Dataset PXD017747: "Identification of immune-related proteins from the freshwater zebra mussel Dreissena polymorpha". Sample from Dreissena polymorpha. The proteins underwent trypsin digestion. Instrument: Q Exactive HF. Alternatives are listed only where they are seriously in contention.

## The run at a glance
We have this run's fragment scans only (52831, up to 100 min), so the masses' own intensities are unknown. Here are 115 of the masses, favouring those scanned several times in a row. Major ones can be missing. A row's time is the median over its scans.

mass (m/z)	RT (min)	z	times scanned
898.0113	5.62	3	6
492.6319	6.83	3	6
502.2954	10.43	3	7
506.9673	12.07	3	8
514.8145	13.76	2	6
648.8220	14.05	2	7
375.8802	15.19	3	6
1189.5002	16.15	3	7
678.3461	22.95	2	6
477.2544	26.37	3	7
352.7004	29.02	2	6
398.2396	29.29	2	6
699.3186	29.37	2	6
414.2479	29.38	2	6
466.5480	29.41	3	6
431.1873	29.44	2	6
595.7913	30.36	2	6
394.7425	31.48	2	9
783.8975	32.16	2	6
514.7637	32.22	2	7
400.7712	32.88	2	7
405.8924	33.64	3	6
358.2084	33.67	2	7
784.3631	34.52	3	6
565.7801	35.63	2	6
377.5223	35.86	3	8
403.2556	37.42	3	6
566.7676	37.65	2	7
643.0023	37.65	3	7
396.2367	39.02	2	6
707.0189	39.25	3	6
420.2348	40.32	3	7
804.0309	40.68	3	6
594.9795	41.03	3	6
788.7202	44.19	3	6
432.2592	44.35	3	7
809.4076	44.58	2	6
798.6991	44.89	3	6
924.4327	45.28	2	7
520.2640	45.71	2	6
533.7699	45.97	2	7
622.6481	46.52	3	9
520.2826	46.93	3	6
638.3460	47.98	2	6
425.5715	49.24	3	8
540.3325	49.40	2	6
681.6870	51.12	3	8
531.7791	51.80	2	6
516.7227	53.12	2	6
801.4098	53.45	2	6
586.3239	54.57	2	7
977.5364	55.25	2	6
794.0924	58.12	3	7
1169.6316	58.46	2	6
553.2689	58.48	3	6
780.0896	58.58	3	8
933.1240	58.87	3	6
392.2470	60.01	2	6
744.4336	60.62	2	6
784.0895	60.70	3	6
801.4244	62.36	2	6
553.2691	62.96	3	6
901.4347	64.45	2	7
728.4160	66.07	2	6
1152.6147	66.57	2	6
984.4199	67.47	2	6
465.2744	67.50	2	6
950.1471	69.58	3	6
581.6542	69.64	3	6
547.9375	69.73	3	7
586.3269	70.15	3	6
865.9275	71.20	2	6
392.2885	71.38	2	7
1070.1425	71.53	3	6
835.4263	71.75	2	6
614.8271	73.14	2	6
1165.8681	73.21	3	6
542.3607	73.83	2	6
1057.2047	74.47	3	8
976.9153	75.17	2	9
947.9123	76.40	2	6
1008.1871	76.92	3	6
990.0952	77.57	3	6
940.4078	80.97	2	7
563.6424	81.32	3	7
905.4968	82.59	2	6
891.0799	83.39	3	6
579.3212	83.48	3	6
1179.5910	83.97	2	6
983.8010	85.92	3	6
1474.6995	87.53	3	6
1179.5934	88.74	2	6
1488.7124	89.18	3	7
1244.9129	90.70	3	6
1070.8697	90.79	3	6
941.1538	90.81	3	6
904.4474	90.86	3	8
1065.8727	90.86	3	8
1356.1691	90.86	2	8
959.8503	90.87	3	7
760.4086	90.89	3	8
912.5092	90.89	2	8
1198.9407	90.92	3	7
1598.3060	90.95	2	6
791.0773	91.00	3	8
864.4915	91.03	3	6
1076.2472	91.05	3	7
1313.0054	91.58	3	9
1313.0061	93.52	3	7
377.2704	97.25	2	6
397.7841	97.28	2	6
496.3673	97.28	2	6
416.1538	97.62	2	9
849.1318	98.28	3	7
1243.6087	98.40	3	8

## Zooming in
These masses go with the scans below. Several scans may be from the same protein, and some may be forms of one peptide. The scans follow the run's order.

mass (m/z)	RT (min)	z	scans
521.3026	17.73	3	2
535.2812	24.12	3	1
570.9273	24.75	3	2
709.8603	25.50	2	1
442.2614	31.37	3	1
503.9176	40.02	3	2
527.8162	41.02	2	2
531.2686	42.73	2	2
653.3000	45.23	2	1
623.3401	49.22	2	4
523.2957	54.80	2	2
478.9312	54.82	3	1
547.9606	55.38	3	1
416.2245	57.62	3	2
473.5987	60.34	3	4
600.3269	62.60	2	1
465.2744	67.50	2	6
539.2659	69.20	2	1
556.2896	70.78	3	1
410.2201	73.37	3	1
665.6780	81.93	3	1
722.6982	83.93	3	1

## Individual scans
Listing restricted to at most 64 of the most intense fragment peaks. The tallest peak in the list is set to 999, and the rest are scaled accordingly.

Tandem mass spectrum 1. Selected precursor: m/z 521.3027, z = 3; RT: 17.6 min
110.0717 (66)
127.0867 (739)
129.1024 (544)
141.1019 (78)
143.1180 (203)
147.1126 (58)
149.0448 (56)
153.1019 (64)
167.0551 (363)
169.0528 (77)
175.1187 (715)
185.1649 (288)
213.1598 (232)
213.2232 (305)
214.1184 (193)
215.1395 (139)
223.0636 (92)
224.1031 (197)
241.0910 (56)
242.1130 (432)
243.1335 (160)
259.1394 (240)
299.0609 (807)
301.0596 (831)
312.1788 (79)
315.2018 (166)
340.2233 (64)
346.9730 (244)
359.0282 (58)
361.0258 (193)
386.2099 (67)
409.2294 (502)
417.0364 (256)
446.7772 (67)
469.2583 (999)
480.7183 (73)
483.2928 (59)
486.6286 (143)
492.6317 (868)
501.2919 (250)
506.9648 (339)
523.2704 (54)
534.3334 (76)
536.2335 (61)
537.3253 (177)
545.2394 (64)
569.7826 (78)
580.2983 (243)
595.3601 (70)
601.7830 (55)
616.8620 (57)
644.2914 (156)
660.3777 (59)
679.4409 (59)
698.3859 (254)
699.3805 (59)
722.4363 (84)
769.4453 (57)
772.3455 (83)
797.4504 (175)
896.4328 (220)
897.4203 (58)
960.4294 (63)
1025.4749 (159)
Interpreted peaks: none made
Possible sequences: no peptide assigned

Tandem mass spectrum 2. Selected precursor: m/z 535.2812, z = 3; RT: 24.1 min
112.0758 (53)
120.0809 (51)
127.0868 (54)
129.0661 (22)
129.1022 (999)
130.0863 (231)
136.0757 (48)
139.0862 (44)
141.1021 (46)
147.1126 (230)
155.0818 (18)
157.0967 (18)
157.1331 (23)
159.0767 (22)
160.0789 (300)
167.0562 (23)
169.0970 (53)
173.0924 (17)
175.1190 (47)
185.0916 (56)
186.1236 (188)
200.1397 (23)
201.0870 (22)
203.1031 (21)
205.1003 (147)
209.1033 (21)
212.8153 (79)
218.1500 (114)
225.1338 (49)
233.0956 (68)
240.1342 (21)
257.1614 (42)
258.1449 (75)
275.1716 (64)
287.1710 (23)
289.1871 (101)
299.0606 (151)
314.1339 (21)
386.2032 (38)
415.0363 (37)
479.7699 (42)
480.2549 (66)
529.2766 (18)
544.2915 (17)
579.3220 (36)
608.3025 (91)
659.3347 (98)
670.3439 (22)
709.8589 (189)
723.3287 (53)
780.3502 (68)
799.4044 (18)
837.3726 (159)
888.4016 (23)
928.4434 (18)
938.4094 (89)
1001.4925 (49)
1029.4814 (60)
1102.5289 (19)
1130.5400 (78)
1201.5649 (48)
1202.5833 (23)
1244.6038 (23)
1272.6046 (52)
Interpreted peaks: 129.10 [y(1)-H2O] | 130.09 [y(1)-NH3] | 147.11 [y(1)] | 709.86 [y(13)++] | 186.12 [b(2)] | 218.15 [y(2)] | 289.19 [y(3)] | 659.33 [y(12)++] | 169.10 [b(2)-NH3] | 479.77 [y(9)++] | 200.14 [y(2)-H2O] | 287.17 [b(3)] | 529.28 [prec-H2O+++] | 544.29 [y(10)++]
Possible sequences:
- GKTTEEARAELEAAK	confident

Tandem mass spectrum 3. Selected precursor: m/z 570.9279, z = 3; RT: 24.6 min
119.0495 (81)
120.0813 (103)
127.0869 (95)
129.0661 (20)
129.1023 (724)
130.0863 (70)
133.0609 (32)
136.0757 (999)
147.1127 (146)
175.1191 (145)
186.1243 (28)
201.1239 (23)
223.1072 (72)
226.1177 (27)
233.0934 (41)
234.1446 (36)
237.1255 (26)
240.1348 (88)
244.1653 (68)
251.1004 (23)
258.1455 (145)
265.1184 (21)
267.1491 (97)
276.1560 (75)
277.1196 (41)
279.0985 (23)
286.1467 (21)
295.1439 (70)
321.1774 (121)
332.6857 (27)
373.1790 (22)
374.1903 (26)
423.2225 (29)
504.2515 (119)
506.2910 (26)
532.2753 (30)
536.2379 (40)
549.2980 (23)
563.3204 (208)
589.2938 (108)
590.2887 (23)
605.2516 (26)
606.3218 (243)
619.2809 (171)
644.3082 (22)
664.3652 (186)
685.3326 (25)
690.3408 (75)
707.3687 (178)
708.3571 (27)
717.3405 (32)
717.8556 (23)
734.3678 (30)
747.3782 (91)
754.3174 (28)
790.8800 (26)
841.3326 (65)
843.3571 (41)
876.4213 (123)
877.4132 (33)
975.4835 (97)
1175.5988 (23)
Interpreted peaks: none made
Possible sequences: unknown

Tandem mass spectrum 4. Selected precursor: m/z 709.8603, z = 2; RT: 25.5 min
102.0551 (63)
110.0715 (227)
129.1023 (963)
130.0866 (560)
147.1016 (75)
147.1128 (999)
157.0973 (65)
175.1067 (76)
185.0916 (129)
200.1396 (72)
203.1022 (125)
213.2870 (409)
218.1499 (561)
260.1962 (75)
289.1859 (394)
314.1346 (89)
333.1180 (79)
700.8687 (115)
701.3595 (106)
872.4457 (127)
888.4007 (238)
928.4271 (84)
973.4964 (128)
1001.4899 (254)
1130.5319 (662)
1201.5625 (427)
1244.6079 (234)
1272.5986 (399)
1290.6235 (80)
Compared with scan 2, the neutral mass is about 185.12 Da lighter. The peaks in common include scan 2's y(1), y(2) and y(3).
Interpreted peaks: 147.11 [y(1)] | 129.10 [y(1)-H2O] | 1130.53 [b(10)] | 218.15 [y(2)] | 130.09 [y(1)-NH3] | 1201.56 [b(11)] | 1272.60 [b(12)] | 289.19 [y(3)] | 1001.49 [b(9)] | 888.40 [b(8)] | 1244.61 [a(12)] | 185.09 [b(2)-H2O] | 973.50 [a(9)] | 203.10 [b(2)] | 314.13 [b(3)-H2O] | 175.11 [a(2)] | 200.14 [y(2)-H2O] | 102.06 [E immonium]
Possible sequences:
- TTEEARAELEAAK	confident

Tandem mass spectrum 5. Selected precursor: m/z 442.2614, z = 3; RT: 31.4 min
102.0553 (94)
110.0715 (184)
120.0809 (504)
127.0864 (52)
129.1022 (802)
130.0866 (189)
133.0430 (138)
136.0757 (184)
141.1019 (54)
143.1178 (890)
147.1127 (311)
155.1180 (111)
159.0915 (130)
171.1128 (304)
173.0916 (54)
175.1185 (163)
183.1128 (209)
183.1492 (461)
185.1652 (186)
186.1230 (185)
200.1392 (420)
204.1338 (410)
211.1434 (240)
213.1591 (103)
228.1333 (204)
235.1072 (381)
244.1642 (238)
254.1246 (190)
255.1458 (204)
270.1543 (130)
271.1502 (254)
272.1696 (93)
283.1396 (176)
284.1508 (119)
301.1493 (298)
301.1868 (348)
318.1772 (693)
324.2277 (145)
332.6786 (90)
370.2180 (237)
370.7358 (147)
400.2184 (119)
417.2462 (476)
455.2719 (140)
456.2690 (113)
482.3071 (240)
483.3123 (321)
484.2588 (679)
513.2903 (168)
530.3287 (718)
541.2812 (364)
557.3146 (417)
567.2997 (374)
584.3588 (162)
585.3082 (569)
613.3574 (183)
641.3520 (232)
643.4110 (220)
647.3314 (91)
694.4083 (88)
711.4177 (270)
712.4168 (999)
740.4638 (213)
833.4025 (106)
Interpreted peaks: 129.10 [y(1)-H2O] | 530.33 [y(5)] | 318.18 [y(3)] | 484.26 [b(4)] | 585.31 [b(5)] | 417.25 [y(4)] | 557.31 [a(5)] | 204.13 [y(2)] | 567.30 [b(5)-H2O] | 147.11 [y(1)] | 301.15 [y(3)-NH3] | 271.15 [b(2)] | 370.22 [b(3)] | 643.41 [y(6)] | 740.46 [y(7)] | 254.12 [b(2)-NH3] | 130.09 [y(1)-NH3] | 186.12 [y(2)-H2O] | 370.74 [y(7)++] | 324.23 [PIL internal] | 284.15 [b(5)-H2O++] | 400.22 [y(4)-NH3] | 456.27 [a(4)] | 332.68 [b(6)-H2O++]
Possible sequences:
- NRVNTPILVNGK	confident

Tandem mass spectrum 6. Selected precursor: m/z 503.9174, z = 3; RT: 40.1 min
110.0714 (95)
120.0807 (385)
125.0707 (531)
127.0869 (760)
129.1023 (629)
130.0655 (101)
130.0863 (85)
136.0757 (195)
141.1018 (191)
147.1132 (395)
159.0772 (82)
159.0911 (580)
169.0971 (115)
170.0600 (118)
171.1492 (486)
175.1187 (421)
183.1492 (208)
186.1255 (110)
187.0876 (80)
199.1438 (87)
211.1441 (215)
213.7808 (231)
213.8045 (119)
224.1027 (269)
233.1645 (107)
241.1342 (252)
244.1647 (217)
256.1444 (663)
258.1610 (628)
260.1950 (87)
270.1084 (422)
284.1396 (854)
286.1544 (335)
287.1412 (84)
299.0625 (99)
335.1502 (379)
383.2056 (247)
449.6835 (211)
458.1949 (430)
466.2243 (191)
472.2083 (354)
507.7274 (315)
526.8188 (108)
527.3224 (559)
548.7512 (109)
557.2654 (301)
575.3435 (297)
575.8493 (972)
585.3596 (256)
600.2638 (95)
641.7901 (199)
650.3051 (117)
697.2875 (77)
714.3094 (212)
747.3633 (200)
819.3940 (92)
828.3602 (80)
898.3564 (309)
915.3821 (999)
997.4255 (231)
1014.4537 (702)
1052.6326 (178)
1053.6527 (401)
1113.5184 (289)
Interpreted peaks: 915.38 [y(7)] | 1014.45 [y(8)] | 159.09 [W immonium] | 458.19 [y(7)++] | 175.12 [y(1)] | 335.15 [y(2)] | 472.21 [y(3)] | 507.73 [y(8)++] | 898.36 [y(7)-NH3] | 557.27 [y(9)++] | 1113.52 [y(9)] | 383.21 [PWV internal] | 997.43 [y(8)-NH3] | 211.14 [b(2)] | 714.31 [y(5)] | 449.68 [y(7)-NH3++] | 183.15 [a(2)] | 641.79 [y(10)-NH3++] | 466.22 [y(11)+++] | 650.31 [y(10)++] | 548.75 [y(9)-NH3++] | 110.07 [H immonium] | 600.26 [y(4)] | 828.36 [y(6)] | 697.29 [y(5)-NH3]
Possible sequences:
- IPWVVSNNQHC[Carbamidomethyl]R	confident

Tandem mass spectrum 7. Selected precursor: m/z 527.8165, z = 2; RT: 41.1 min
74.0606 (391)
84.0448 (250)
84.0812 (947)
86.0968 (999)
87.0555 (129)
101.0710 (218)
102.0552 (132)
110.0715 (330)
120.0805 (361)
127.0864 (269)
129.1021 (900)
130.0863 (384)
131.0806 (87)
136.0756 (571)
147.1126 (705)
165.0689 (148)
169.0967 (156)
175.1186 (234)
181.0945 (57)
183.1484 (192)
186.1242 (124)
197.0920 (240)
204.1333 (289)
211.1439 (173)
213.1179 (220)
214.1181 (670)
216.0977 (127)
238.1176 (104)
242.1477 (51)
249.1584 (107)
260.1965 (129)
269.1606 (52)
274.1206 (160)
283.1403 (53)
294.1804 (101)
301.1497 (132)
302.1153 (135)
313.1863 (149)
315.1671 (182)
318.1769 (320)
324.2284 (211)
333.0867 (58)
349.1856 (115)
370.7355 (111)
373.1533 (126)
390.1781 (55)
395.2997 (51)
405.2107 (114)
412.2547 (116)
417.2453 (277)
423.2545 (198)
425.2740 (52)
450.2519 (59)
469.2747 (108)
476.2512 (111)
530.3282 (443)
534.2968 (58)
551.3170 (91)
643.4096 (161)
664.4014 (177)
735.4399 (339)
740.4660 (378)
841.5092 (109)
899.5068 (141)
Relative to scan 5, the neutral mass is about 270.14 Da lighter. The peaks in common include scan 5's y(1), y(2), y(3), y(4), y(5), y(6), y(7) and y(7)++. Moved by the same mass: scan 5's b(4) to 214.12 (b(2) here), b(5) to 315.17 (b(3) here).
Interpreted peaks: 86.10 [L/I immonium] | 84.08 [K-NH3 immonium] | 129.10 [y(1)-H2O] | 147.11 [y(1)] | 214.12 [b(2)] | 530.33 [y(5)] | 74.06 [T immonium] | 130.09 [y(1)-NH3] | 740.47 [y(7)] | 318.18 [y(3)] | 204.13 [y(2)] | 417.25 [y(4)] | 197.09 [b(2)-NH3] | 324.23 [PIL internal] | 315.17 [b(3)] | 643.41 [y(6)] | 301.15 [y(3)-NH3] | 87.06 [N immonium] | 186.12 [a(2)] | 412.25 [y(8)-H2O++] | 370.74 [y(7)++] | 841.51 [y(8)] | 469.27 [y(9)-H2O++] | 425.27 [TPIL internal]
Possible sequences:
- VNTPILVNGK	confident

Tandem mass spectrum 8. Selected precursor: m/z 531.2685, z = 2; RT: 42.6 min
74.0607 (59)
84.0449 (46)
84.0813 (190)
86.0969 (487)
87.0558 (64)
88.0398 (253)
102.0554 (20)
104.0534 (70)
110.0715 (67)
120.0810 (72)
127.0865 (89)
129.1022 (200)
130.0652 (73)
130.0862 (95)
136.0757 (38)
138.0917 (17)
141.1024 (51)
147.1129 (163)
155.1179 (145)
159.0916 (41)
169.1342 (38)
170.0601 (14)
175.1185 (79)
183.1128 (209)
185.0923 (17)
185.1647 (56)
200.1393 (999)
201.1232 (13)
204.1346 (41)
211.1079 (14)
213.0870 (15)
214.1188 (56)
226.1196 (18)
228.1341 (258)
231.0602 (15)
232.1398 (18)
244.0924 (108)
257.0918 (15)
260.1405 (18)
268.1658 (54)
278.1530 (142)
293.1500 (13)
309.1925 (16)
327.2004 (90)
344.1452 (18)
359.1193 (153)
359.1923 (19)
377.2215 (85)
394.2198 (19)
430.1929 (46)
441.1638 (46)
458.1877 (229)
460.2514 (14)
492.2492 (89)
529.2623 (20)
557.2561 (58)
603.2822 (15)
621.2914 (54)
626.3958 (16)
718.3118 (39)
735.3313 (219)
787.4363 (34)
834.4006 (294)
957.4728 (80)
Interpreted peaks: 200.14 [a(2)] | 86.10 [L/I immonium] | 834.40 [y(7)] | 228.13 [b(2)] | 88.04 [D immonium] | 458.19 [VNED internal] | 735.33 [y(6)] | 129.10 [y(1)-H2O] | 84.08 [K-NH3 immonium] | 147.11 [y(1)] | 359.12 [NED internal] | 278.15 [y(2)] | 244.09 [NE internal] | 130.09 [y(1)-NH3] | 327.20 [b(3)] | 492.25 [y(4)] | 377.22 [y(3)] | 104.05 [M immonium] | 87.06 [a(1)] | 214.12 [VN internal] | 621.29 [y(5)] | 84.04 [E-H2O immonium] | 718.31 [y(6)-NH3] | 102.06 [E immonium] | 260.14 [y(2)-H2O] | 344.15 [EDV internal] | 309.19 [b(3)-H2O] | 603.28 [y(5)-H2O] | 211.11 [b(2)-NH3]
Possible sequences:
- NLVNEDVMK	confident

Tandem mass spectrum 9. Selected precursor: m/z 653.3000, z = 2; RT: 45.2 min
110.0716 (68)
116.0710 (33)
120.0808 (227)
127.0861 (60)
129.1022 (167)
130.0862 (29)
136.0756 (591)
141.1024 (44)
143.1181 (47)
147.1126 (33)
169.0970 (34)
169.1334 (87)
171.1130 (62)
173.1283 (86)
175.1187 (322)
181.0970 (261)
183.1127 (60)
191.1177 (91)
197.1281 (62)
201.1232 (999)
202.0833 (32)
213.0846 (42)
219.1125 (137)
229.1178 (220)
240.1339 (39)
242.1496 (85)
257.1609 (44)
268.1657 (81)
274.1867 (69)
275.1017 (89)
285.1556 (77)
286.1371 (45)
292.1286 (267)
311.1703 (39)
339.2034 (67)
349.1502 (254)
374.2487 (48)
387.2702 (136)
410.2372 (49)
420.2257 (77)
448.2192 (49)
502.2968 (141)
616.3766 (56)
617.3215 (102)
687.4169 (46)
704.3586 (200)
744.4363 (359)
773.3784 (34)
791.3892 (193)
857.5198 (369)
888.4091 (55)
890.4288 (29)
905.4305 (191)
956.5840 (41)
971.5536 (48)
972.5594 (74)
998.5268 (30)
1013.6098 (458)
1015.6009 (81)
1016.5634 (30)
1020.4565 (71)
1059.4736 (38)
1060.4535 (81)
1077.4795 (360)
Interpreted peaks: 201.12 [a(2)] | 1077.48 [y(10)] | 175.12 [y(1)] | 229.12 [b(2)] | 704.36 [y(6)] | 791.39 [y(7)] | 905.43 [y(8)] | 502.30 [y(4)] | 387.27 [y(3)] | 617.32 [y(5)] | 1060.45 [y(10)-NH3] | 1020.46 [y(9)] | 274.19 [y(2)] | 888.41 [y(8)-NH3] | 286.14 [b(3)] | 257.16 [y(2)-NH3] | 1059.47 [y(10)-H2O] | 773.38 [y(7)-H2O]
Possible sequences:
- DLGDNSSDDLVR	confident

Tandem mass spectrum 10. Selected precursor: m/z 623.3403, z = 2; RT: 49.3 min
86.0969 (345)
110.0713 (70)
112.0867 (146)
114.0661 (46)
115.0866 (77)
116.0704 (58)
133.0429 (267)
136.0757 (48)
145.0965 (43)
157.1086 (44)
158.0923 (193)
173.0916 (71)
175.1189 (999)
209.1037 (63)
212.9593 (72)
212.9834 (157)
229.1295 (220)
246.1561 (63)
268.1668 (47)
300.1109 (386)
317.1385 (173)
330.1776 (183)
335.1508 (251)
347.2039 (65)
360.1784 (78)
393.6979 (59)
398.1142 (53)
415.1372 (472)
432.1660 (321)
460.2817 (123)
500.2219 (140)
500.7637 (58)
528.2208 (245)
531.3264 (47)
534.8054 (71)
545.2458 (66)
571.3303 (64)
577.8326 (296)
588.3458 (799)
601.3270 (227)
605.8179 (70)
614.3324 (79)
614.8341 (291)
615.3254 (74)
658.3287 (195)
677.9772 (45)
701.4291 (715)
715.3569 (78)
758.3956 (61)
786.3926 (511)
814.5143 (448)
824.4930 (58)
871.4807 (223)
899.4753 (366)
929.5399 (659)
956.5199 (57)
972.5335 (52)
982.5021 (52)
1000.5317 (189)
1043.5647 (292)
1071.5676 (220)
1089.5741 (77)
Interpreted peaks: 175.12 [y(1)] | 588.35 [y(6)] | 701.43 [y(7)] | 929.54 [y(9)] | 786.39 [b(7)] | 415.14 [b(3)-NH3] | 814.51 [y(8)] | 300.11 [b(2)-NH3] | 899.48 [b(8)] | 86.10 [L/I immonium] | 432.17 [b(3)] | 1043.56 [a(10)] | 133.04 [a(1)] | 528.22 [b(4)-NH3] | 871.48 [a(8)] | 229.13 [y(2)-NH3] | 1071.57 [b(10)] | 658.33 [b(5)] | 158.09 [y(1)-NH3] | 1000.53 [b(9)] | 330.18 [y(3)-NH3] | 317.14 [b(2)] | 112.09 [R-NH3 immonium] | 614.33 [prec-H2O++] | 715.36 [b(6)] | 173.09 [TA internal] | 545.25 [b(4)] | 347.20 [y(3)] | 246.16 [y(2)] | 758.40 [a(7)] | 393.70 [b(7)++] | 500.76 [b(9)++] | 972.53 [a(9)] | 531.33 [y(5)] | 157.11 [y(1)-H2O] | 145.10 [TA-CO internal]
Possible sequences:
- C[Carbamidomethyl]RDIIGALTAR	confident

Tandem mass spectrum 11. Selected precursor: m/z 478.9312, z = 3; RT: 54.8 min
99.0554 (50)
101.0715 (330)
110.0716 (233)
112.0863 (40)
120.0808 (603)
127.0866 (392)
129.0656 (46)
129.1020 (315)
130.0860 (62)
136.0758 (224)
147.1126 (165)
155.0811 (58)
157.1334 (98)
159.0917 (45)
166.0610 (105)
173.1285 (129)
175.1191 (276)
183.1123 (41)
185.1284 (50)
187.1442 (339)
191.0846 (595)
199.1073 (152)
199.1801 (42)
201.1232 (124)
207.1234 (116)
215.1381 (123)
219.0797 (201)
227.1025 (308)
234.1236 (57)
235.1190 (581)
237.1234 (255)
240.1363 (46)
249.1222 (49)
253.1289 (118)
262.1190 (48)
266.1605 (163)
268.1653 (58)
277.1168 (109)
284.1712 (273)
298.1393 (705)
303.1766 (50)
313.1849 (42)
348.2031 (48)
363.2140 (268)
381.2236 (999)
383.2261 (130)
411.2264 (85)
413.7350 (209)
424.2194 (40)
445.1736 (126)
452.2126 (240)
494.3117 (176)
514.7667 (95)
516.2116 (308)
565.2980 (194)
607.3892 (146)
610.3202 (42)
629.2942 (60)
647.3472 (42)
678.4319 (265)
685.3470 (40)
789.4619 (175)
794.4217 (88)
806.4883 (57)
Interpreted peaks: 381.22 [y(3)] | 298.14 [APE internal] | 191.08 [a(2)] | 101.07 [Q immonium] | 129.10 [y(1)-H2O] | 516.21 [b(5)] | 284.17 [y(2)] | 363.21 [y(3)-H2O] | 678.43 [y(6)] | 452.21 [b(5)-CH4SO] | 110.07 [H immonium] | 219.08 [b(2)] | 565.30 [b(6)-CH4SO] | 494.31 [y(4)] | 789.46 [y(7)-NH3] | 147.11 [y(1)] | 266.16 [y(2)-H2O] | 607.39 [y(5)] | 445.17 [b(4)] | 411.23 [PEAI internal] | 130.09 [y(1)-NH3] | 629.29 [b(6)] | 155.08 [b(2)-CH4SO] | 806.49 [y(7)] | 348.20 [LPH internal] | 610.32 [PEAIQA internal] | 313.18 [AIQ internal]
Possible sequences:
- M[Oxidation]APEAIQAILPHK	confident

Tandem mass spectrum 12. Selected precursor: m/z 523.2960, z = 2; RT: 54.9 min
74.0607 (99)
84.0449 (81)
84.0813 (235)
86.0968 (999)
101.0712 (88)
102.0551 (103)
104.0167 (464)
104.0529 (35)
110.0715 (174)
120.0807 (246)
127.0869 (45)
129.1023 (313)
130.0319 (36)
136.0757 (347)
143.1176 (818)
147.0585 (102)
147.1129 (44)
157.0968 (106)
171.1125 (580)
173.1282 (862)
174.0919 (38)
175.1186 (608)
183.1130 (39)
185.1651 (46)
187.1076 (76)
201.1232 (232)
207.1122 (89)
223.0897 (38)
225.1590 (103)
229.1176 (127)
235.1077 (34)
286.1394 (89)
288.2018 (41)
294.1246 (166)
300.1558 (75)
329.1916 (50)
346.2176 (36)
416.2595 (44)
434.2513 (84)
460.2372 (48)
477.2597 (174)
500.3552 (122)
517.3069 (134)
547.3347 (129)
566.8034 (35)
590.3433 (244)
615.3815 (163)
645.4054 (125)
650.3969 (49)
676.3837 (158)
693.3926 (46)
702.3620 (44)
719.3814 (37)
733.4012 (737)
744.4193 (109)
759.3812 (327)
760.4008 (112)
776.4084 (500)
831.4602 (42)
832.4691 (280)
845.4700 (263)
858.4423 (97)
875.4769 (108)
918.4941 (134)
Interpreted peaks: 86.10 [L/I immonium] | 173.13 [a(2)] | 175.12 [y(1)] | 845.47 [y(7)] | 201.12 [b(2)] | 615.38 [y(5)] | 500.36 [y(4)] | 744.42 [y(6)] | 102.06 [E immonium] | 74.06 [T immonium] | 84.04 [E-H2O immonium] | 288.20 [y(2)] | 183.11 [b(2)-H2O]
Possible sequences:
- SLTEDIVIR	confident

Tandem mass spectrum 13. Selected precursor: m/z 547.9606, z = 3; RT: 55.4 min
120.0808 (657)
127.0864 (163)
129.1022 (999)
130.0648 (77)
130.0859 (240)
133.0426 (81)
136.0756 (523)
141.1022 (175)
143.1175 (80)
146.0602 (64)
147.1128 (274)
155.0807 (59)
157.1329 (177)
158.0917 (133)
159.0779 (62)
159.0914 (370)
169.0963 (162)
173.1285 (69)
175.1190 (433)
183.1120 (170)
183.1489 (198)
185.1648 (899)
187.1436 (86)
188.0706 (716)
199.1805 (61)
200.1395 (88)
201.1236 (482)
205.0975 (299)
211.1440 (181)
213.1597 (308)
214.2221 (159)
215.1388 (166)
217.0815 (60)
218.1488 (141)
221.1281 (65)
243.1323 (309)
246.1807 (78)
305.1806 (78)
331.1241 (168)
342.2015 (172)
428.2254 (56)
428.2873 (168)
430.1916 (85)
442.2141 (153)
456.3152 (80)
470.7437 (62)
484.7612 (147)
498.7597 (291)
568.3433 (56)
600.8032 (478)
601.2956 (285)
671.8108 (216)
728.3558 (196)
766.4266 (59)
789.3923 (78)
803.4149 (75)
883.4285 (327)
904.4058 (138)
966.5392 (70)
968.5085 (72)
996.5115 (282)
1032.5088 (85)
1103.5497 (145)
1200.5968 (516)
Interpreted peaks: 185.16 [a(2)] | 1200.60 [y(10)] | 600.80 [y(10)++] | 159.09 [W immonium] | 213.16 [b(2)] | 205.10 [y(1)] | 342.20 [b(3)] | 1103.55 [y(9)] | 904.41 [y(7)] | 1032.51 [y(8)] | 789.39 [y(6)]
Possible sequences:
- VIEVPAKDREGELW via the M+1 peak	confident

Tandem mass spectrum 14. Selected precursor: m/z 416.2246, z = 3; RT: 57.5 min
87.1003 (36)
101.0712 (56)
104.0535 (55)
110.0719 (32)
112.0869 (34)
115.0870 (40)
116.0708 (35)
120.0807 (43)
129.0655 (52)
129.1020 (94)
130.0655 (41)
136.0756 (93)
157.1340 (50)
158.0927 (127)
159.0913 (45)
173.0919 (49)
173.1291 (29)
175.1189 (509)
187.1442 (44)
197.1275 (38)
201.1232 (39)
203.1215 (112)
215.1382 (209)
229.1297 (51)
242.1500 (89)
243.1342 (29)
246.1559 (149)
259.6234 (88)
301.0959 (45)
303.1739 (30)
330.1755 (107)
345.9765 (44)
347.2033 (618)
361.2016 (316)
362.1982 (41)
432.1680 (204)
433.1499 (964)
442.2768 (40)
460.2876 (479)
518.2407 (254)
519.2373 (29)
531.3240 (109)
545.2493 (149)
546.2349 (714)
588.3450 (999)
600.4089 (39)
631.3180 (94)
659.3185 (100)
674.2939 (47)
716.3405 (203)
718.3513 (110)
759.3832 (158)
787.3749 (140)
Against scan 10, this peptide measures about 0.99 Da heavier. Recurring here: scan 10's y(1), y(2), y(3), y(5) and y(6). Shifted by that mass: scan 10's b(3) to 433.15, b(4) to 546.23, b(5) to 659.32, b(6) to 716.34, b(7) to 787.37.
Interpreted peaks: 588.35 [y(6)] | 433.15 [b(3)] | 546.23 [b(4)] | 347.20 [y(3)] | 175.12 [y(1)] | 460.29 [y(4)] | 518.24 [a(4)] | 215.14 [LT internal] | 716.34 [b(6)] | 759.38 [a(7)] | 246.16 [y(2)] | 787.37 [b(7)] | 158.09 [y(1)-NH3] | 531.32 [y(5)] | 330.18 [y(3)-NH3] | 659.32 [b(5)] | 242.15 [IGA internal] | 101.07 [GA-CO internal] | 129.07 [GA internal] | 229.13 [y(2)-NH3] | 173.09 [TA internal] | 301.10 [b(2)-NH3] | 187.14 [LT-CO internal] | 442.28 [y(4)-H2O] | 197.13 [LT-H2O internal] | 112.09 [R-NH3 immonium]
Possible sequences:
- C[Carbamidomethyl]R[Deamidated]DIIGALTAR	leaning

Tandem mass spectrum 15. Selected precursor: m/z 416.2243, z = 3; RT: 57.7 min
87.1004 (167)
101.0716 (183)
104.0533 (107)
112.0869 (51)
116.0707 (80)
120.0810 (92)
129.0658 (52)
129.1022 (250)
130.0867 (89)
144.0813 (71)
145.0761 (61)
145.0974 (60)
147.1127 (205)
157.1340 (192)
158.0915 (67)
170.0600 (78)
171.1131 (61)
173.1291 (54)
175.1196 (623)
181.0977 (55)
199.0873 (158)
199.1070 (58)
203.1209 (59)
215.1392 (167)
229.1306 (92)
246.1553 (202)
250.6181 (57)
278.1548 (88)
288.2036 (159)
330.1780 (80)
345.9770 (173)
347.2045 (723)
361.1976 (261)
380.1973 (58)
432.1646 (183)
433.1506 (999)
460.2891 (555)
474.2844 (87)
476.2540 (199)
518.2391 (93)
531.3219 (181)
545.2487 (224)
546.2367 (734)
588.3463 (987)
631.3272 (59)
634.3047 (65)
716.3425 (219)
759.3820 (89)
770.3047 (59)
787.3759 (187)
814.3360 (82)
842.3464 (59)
Relative to scan 10, this peptide measures about 0.99 Da heavier. Recurring here: scan 10's y(1), y(2), y(3), y(5) and y(6). Shifted by that mass: scan 10's b(3) to 433.15, b(4) to 546.24, b(6) to 716.34, b(7) to 787.38.
Interpreted peaks: 433.15 [b(3)] | 588.35 [y(6)] | 546.24 [b(4)] | 347.20 [y(3)] | 175.12 [y(1)] | 460.29 [y(4)] | 716.34 [b(6)] | 246.16 [y(2)] | 787.38 [b(7)] | 101.07 [GA-CO internal] | 531.32 [y(5)] | 215.14 [LT internal] | 518.24 [a(4)] | 229.13 [y(2)-NH3] | 759.38 [a(7)] | 330.18 [y(3)-NH3] | 158.09 [y(1)-NH3] | 171.11 [IG internal] | 129.07 [GA internal] | 112.09 [R-NH3 immonium]
Possible sequences:
- C[Carbamidomethyl]R[Deamidated]DIIGALTAR	leaning

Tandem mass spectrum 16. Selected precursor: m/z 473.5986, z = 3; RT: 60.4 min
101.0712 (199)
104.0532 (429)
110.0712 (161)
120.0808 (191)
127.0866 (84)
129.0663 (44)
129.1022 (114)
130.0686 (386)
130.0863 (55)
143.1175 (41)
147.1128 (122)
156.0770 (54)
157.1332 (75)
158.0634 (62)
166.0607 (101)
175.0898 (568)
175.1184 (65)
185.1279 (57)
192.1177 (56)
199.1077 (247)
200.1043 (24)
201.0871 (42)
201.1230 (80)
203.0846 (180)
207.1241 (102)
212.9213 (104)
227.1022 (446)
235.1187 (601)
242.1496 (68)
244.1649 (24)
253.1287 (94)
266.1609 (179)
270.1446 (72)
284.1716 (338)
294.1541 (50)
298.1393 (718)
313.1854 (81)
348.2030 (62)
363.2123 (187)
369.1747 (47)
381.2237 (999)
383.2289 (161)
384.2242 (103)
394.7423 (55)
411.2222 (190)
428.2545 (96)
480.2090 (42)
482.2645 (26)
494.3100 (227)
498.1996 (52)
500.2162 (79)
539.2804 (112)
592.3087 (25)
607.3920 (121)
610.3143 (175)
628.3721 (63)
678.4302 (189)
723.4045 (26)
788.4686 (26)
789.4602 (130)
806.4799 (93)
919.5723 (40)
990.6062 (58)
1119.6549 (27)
Compared with scan 11, the neutral mass is about 16.00 Da lighter. Shared peaks include that scan's y(1), y(2), y(3), y(4), y(5), y(6) and y(7). Shifted by that mass: scan 11's b(2) to 203.08, b(5) to 500.22.
Interpreted peaks: 381.22 [y(3)] | 298.14 [APE internal] | 175.09 [a(2)] | 104.05 [M immonium] | 284.17 [y(2)] | 494.31 [y(4)] | 101.07 [Q immonium] | 411.22 [PEAI internal] | 678.43 [y(6)] | 363.21 [y(3)-H2O] | 203.08 [b(2)] | 266.16 [y(2)-H2O] | 110.07 [H immonium] | 789.46 [y(7)-NH3] | 147.11 [y(1)] | 607.39 [y(5)] | 129.10 [y(1)-H2O] | 539.28 [PEAIQ internal] | 384.22 [AIQA internal] | 806.48 [y(7)] | 313.19 [AIQ internal] | 500.22 [b(5)] | 348.20 [LPH internal] | 990.61 [y(9)] | 130.09 [y(1)-NH3] | 369.17 [APEA internal] | 919.57 [y(8)] | 1119.65 [y(10)]
Possible sequences:
- MAPEAIQAILPHK	confident

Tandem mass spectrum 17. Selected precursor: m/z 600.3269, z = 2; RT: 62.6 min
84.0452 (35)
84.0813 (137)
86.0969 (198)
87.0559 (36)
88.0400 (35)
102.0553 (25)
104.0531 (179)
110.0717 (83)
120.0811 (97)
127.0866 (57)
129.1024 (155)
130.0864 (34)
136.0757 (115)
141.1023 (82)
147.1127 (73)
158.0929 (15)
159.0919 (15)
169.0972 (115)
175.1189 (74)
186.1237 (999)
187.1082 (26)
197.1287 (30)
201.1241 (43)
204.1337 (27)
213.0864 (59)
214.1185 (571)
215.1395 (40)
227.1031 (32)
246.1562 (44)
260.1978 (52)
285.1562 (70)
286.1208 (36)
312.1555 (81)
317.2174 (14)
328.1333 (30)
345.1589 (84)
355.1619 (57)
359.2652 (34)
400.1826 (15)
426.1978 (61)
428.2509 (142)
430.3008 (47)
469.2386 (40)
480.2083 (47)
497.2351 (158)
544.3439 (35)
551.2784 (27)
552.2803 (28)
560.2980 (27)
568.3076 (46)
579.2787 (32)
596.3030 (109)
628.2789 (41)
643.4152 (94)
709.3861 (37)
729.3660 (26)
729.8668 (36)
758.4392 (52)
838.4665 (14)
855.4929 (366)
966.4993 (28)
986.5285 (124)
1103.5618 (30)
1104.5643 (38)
Interpreted peaks: 186.12 [a(2)] | 214.12 [b(2)] | 855.49 [y(8)] | 86.10 [L/I immonium] | 104.05 [M immonium] | 497.24 [PDVNA internal] | 129.10 [y(1)-H2O] | 428.25 [y(8)++] | 84.08 [K-NH3 immonium] | 986.53 [y(9)] | 596.30 [PDVNAV internal] | 643.42 [y(6)] | 345.16 [b(3)] | 312.16 [PDV internal] | 147.11 [y(1)] | 285.16 [VNA internal] | 426.20 [PDVN internal] | 213.09 [PD internal] | 758.44 [y(7)] | 260.20 [y(2)] | 430.30 [y(4)] | 87.06 [a(1)] | 544.34 [y(5)] | 88.04 [D immonium] | 359.27 [y(3)] | 130.09 [y(1)-NH3] | 328.13 [b(3)-NH3] | 400.18 [DVNA internal] | 838.47 [y(8)-NH3]
Possible sequences:
- NVMPDVNAVLK	confident

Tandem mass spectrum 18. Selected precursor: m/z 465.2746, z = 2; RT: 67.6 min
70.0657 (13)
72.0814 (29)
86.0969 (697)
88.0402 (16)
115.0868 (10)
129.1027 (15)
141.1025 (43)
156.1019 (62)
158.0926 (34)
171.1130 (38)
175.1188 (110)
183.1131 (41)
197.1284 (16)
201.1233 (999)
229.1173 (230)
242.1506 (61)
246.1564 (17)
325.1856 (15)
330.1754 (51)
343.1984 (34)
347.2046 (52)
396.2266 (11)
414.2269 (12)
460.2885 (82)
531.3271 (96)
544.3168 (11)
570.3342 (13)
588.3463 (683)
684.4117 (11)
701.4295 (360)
Relative to scan 10, this peptide measures about 316.13 Da lighter. Recurring here: that scan's y(1), y(2), y(3), y(5), y(6) and y(7). Shifted by that mass: scan 10's b(4) to 229.12 (b(2) here).
Interpreted peaks: 201.12 [a(2)] | 86.10 [L/I immonium] | 588.35 [y(6)] | 701.43 [y(7)] | 229.12 [b(2)] | 175.12 [y(1)] | 531.33 [y(5)] | 460.29 [y(4)] | 242.15 [IGA internal] | 347.20 [y(3)] | 330.18 [y(3)-NH3] | 171.11 [IG internal] | 158.09 [y(1)-NH3] | 343.20 [GALT internal] | 246.16 [y(2)] | 88.04 [a(1)] | 570.33 [y(6)-H2O] | 684.41 [y(7)-NH3]
Possible sequences:
- DIIGALTAR	confident

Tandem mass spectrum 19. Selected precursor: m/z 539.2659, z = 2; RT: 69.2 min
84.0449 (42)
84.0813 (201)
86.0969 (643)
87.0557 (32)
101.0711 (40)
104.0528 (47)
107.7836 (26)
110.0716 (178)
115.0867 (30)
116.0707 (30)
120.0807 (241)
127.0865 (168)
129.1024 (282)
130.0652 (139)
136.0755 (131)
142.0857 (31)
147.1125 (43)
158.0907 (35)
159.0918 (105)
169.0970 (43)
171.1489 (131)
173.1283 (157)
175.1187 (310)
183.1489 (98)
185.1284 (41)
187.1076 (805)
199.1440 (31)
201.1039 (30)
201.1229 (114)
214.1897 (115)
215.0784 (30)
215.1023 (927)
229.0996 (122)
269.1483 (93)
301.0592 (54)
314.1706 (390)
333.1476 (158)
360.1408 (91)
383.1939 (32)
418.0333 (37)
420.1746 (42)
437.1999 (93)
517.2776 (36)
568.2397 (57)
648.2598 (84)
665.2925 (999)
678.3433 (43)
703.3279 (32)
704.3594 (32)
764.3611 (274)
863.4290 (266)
Interpreted peaks: 665.29 [y(5)] | 215.10 [b(2)] | 187.11 [a(2)] | 314.17 [b(3)] | 175.12 [y(1)] | 764.36 [y(6)] | 863.43 [y(7)] | 333.15 [y(5)++] | 171.15 [VV-CO internal] | 229.10 [PM internal] | 437.20 [y(3)] | 360.14 [PMM internal] | 648.26 [y(5)-NH3] | 568.24 [y(4)] | 104.05 [M immonium] | 420.17 [y(3)-NH3] | 158.09 [y(1)-NH3] | 199.14 [VV internal] | 201.10 [PM-CO internal]
Possible sequences:
- DVVVPMMMR	confident

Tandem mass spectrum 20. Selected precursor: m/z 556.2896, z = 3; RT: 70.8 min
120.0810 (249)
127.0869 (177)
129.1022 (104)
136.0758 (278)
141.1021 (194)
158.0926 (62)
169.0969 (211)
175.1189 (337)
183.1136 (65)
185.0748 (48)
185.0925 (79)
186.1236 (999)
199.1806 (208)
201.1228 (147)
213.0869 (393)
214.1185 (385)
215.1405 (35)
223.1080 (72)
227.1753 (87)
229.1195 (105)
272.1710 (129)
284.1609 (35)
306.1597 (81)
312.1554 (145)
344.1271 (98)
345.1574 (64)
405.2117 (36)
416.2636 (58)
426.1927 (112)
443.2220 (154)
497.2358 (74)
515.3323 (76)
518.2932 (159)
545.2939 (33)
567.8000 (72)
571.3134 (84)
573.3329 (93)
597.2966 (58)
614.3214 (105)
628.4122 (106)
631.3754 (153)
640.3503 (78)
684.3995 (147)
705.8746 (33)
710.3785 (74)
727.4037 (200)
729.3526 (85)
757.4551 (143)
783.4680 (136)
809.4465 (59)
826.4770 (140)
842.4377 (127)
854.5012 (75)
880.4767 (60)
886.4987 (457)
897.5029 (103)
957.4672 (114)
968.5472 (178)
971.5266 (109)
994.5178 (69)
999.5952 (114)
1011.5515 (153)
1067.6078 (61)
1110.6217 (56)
Against scan 17, this peptide measures about 467.21 Da heavier. The peaks in common include scan 17's b(2) and b(3). Shifted by that mass: that scan's y(1) to 614.32 (y(4) here), y(2) to 727.40 (y(5) here), y(3) to 826.48 (y(6) here), y(4) to 897.50 (y(7) here), y(5) to 1011.55 (y(8) here).
Interpreted peaks: 186.12 [a(2)] | 214.12 [b(2)] | 175.12 [y(1)] | 727.40 [y(5)] | 443.22 [y(3)] | 1011.55 [y(8)] | 312.16 [PDV internal] | 826.48 [y(6)] | 426.19 [y(3)-NH3] | 614.32 [y(4)] | 897.50 [y(7)] | 344.13 [MPD internal] | 306.16 [y(2)] | 497.24 [PDVNA internal] | 710.38 [y(5)-NH3] | 994.52 [y(8)-NH3] | 345.16 [b(3)] | 158.09 [y(1)-NH3] | 880.48 [y(7)-NH3] | 809.45 [y(6)-NH3] | 597.30 [y(4)-NH3] | 1110.62 [y(9)]
Possible sequences:
- NVMPDVNAVLK[Carbamyl]HMR	fairly confident

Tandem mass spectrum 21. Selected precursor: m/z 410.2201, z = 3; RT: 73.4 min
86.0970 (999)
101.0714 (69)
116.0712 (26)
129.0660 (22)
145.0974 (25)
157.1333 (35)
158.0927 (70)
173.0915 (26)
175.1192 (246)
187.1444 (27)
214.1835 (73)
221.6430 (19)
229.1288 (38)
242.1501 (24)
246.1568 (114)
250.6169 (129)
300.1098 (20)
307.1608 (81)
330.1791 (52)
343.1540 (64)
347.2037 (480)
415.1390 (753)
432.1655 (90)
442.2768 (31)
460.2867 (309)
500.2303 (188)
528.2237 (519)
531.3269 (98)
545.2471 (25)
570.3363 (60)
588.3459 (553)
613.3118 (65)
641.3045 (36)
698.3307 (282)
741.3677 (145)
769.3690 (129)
Against scan 10, this peptide measures about 17.03 Da lighter. Recurring here: that scan's y(1), y(2), y(3), y(5) and y(6). Shifted by that mass: that scan's b(2) to 300.11, b(3) to 415.14, b(4) to 528.22, b(5) to 641.30, b(6) to 698.33.
Interpreted peaks: 86.10 [L/I immonium] | 415.14 [b(3)] | 588.35 [y(6)] | 528.22 [b(4)] | 347.20 [y(3)] | 460.29 [y(4)] | 698.33 [b(6)] | 175.12 [y(1)] | 500.23 [a(4)] | 741.37 [a(7)] | 769.37 [b(7)] | 246.16 [y(2)] | 531.33 [y(5)] | 158.09 [y(1)-NH3] | 101.07 [GA-CO internal] | 613.31 [a(5)] | 570.34 [y(6)-H2O] | 330.18 [y(3)-NH3] | 229.13 [y(2)-NH3] | 641.30 [b(5)] | 442.28 [y(4)-H2O] | 173.09 [TA internal] | 145.10 [TA-CO internal] | 242.15 [IGA internal] | 129.07 [GA internal] | 300.11 [b(2)] | 221.64 [y(4)-H2O++]
Possible sequences:
- C[Pyro-carbamidomethyl]RDIIGALTAR	leaning

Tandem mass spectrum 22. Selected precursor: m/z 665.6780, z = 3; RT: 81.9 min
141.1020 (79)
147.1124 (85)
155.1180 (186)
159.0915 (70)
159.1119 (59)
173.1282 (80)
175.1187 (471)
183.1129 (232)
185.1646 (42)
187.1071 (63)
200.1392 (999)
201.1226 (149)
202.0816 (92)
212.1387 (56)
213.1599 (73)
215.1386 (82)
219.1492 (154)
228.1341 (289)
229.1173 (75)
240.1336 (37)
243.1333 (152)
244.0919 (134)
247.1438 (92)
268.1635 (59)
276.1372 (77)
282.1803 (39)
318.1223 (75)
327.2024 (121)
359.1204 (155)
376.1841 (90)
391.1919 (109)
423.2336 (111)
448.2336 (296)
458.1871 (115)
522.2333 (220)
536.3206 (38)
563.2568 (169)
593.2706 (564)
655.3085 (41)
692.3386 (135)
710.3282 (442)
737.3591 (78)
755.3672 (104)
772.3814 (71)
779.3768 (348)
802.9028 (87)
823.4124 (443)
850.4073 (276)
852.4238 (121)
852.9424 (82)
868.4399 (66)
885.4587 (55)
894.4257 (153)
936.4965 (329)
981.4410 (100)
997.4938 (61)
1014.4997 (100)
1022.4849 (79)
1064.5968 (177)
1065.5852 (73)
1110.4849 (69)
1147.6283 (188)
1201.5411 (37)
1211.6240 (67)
Against scan 8, this peptide measures about 933.49 Da heavier. Recurring here: that scan's b(2) and b(3). Shifted by that mass: that scan's y(2) to 1211.62 (y(9) here).
Interpreted peaks: 200.14 [a(2)] | 175.12 [y(1)] | 823.41 [y(6)] | 710.33 [y(5)] | 936.50 [y(7)] | 448.23 [y(3)] | 228.13 [b(2)] | 1147.63 [y(9)-CH4SO] | 1064.60 [y(8)] | 563.26 [y(4)] | 359.12 [NED internal] | 201.12 [DL-CO internal] | 244.09 [NE internal] | 327.20 [b(3)] | 458.19 [VNED internal] | 423.23 [b(4)-H2O] | 376.18 [LFD internal] | 276.14 [M[Oxidation]K internal] | 229.12 [DL internal] | 318.12 [y(2)-NH3] | 213.16 [LV internal] | 1211.62 [y(9)] | 185.16 [LV-CO internal]
Possible sequences:
- NLVNEDVM[Oxidation]KLLFDLC[Carbamidomethyl]R	fairly confident

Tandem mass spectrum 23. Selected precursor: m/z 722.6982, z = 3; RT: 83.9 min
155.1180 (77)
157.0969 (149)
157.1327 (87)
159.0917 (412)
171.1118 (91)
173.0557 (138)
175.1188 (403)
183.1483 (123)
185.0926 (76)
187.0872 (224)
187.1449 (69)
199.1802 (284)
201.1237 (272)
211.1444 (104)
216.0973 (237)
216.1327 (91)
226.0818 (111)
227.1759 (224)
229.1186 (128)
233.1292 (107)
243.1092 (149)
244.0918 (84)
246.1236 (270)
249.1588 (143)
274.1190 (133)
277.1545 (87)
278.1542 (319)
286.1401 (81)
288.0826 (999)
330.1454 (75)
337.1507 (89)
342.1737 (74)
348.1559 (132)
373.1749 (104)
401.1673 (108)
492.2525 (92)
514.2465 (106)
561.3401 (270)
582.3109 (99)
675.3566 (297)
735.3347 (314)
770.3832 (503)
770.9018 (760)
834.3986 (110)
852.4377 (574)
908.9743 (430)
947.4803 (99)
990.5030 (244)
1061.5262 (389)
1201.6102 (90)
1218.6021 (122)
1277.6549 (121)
Interpreted peaks: 288.08 [b(3)] | 1061.53 [y(9)] | 278.15 [y(2)] | 735.33 [y(6)] | 173.06 [b(2)] | 1218.60 [b(11)] | 834.40 [y(7)] | 401.17 [b(4)] | 514.25 [b(5)] | 373.17 [a(4)] | 947.48 [y(8)] | 492.25 [y(4)] | 286.14 [GDL internal]
Possible sequences:
- DGDLLLDFSKNLVNEDVMK via the M+1 peak	confident

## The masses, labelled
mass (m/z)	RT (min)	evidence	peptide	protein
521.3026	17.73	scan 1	unassigned	-
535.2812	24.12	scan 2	GKTTEEARAELEAAK	Glucose-6-phosphate isomerase (A0A9D4E2K9)
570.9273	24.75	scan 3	unassigned	-
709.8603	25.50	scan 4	TTEEARAELEAAK	Glucose-6-phosphate isomerase (A0A9D4E2K9)
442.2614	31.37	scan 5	NRVNTPILVNGK	Glucose-6-phosphate isomerase (A0A9D4E2K9)
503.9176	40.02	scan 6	IPWVVSNNQHC[Carbamidomethyl]R	Uncharacterized protein (A0A9D4RP99)
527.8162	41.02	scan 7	VNTPILVNGK	Glucose-6-phosphate isomerase (A0A9D4E2K9)
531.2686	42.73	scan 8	NLVNEDVMK	Glucose-6-phosphate isomerase (A0A9D4E2K9)
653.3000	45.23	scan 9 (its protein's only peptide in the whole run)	DLGDNSSDDLVR	EF-hand domain-containing protein (A0A9D4L5D7) (rests on one peptide)
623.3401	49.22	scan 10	C[Carbamidomethyl]RDIIGALTAR	Uncharacterized protein (A0A9D4RP99)
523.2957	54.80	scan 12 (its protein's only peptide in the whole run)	SLTEDIVIR	Cytochrome P450 (A0A9D4M8Y5) (rests on one peptide)
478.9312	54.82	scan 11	M[Oxidation]APEAIQAILPHK	Glucose-6-phosphate isomerase (A0A9D4E2K9)
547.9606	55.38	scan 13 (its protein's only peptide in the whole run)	VIEVPAKDREGELW via the M+1 peak	Selenide, water dikinase (A0A9D4GMZ0) (rests on one peptide)
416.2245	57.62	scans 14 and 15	C[Carbamidomethyl]R[Deamidated]DIIGALTAR (uncertain)	Uncharacterized protein (A0A9D4RP99), if the peptide is right
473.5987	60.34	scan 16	MAPEAIQAILPHK	Glucose-6-phosphate isomerase (A0A9D4E2K9)
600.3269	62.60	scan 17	NVMPDVNAVLK	Glucose-6-phosphate isomerase (A0A9D4E2K9)
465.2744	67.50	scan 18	DIIGALTAR	Uncharacterized protein (A0A9D4RP99)
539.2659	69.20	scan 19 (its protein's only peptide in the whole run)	DVVVPMMMR	Selenide, water dikinase (A0A9D4GMZ0) (rests on one peptide)
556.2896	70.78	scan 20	NVMPDVNAVLK[Carbamyl]HMR	Glucose-6-phosphate isomerase (A0A9D4E2K9)
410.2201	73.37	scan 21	C[Pyro-carbamidomethyl]RDIIGALTAR (uncertain)	Uncharacterized protein (A0A9D4RP99), if the peptide is right
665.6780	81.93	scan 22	NLVNEDVM[Oxidation]KLLFDLC[Carbamidomethyl]R	Glucose-6-phosphate isomerase (A0A9D4E2K9)
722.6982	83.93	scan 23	DGDLLLDFSKNLVNEDVMK via the M+1 peak	Glucose-6-phosphate isomerase (A0A9D4E2K9)

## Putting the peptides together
- Scans 2, 4, 5, 7, 8, 11, 16, 17, 20, 22 and 23: 10 peptides of Glucose-6-phosphate isomerase (DPMN_173383, A0A9D4E2K9). These scans cover residues 53-78, 110-135 and 444-471 of its 559 residues.
- Scans 6, 10 and 18: 3 peptides of Uncharacterized protein (DPMN_039097, A0A9D4RP99). These scans cover residues 83-103 of its 128 residues. Scans 14, 15 and 21 may belong here too.
- Scans 13 and 19: 2 peptides of Selenide, water dikinase (DPMN_121294, A0A9D4GMZ0). These scans cover residues 71-79 and 302-315 of its 315 residues.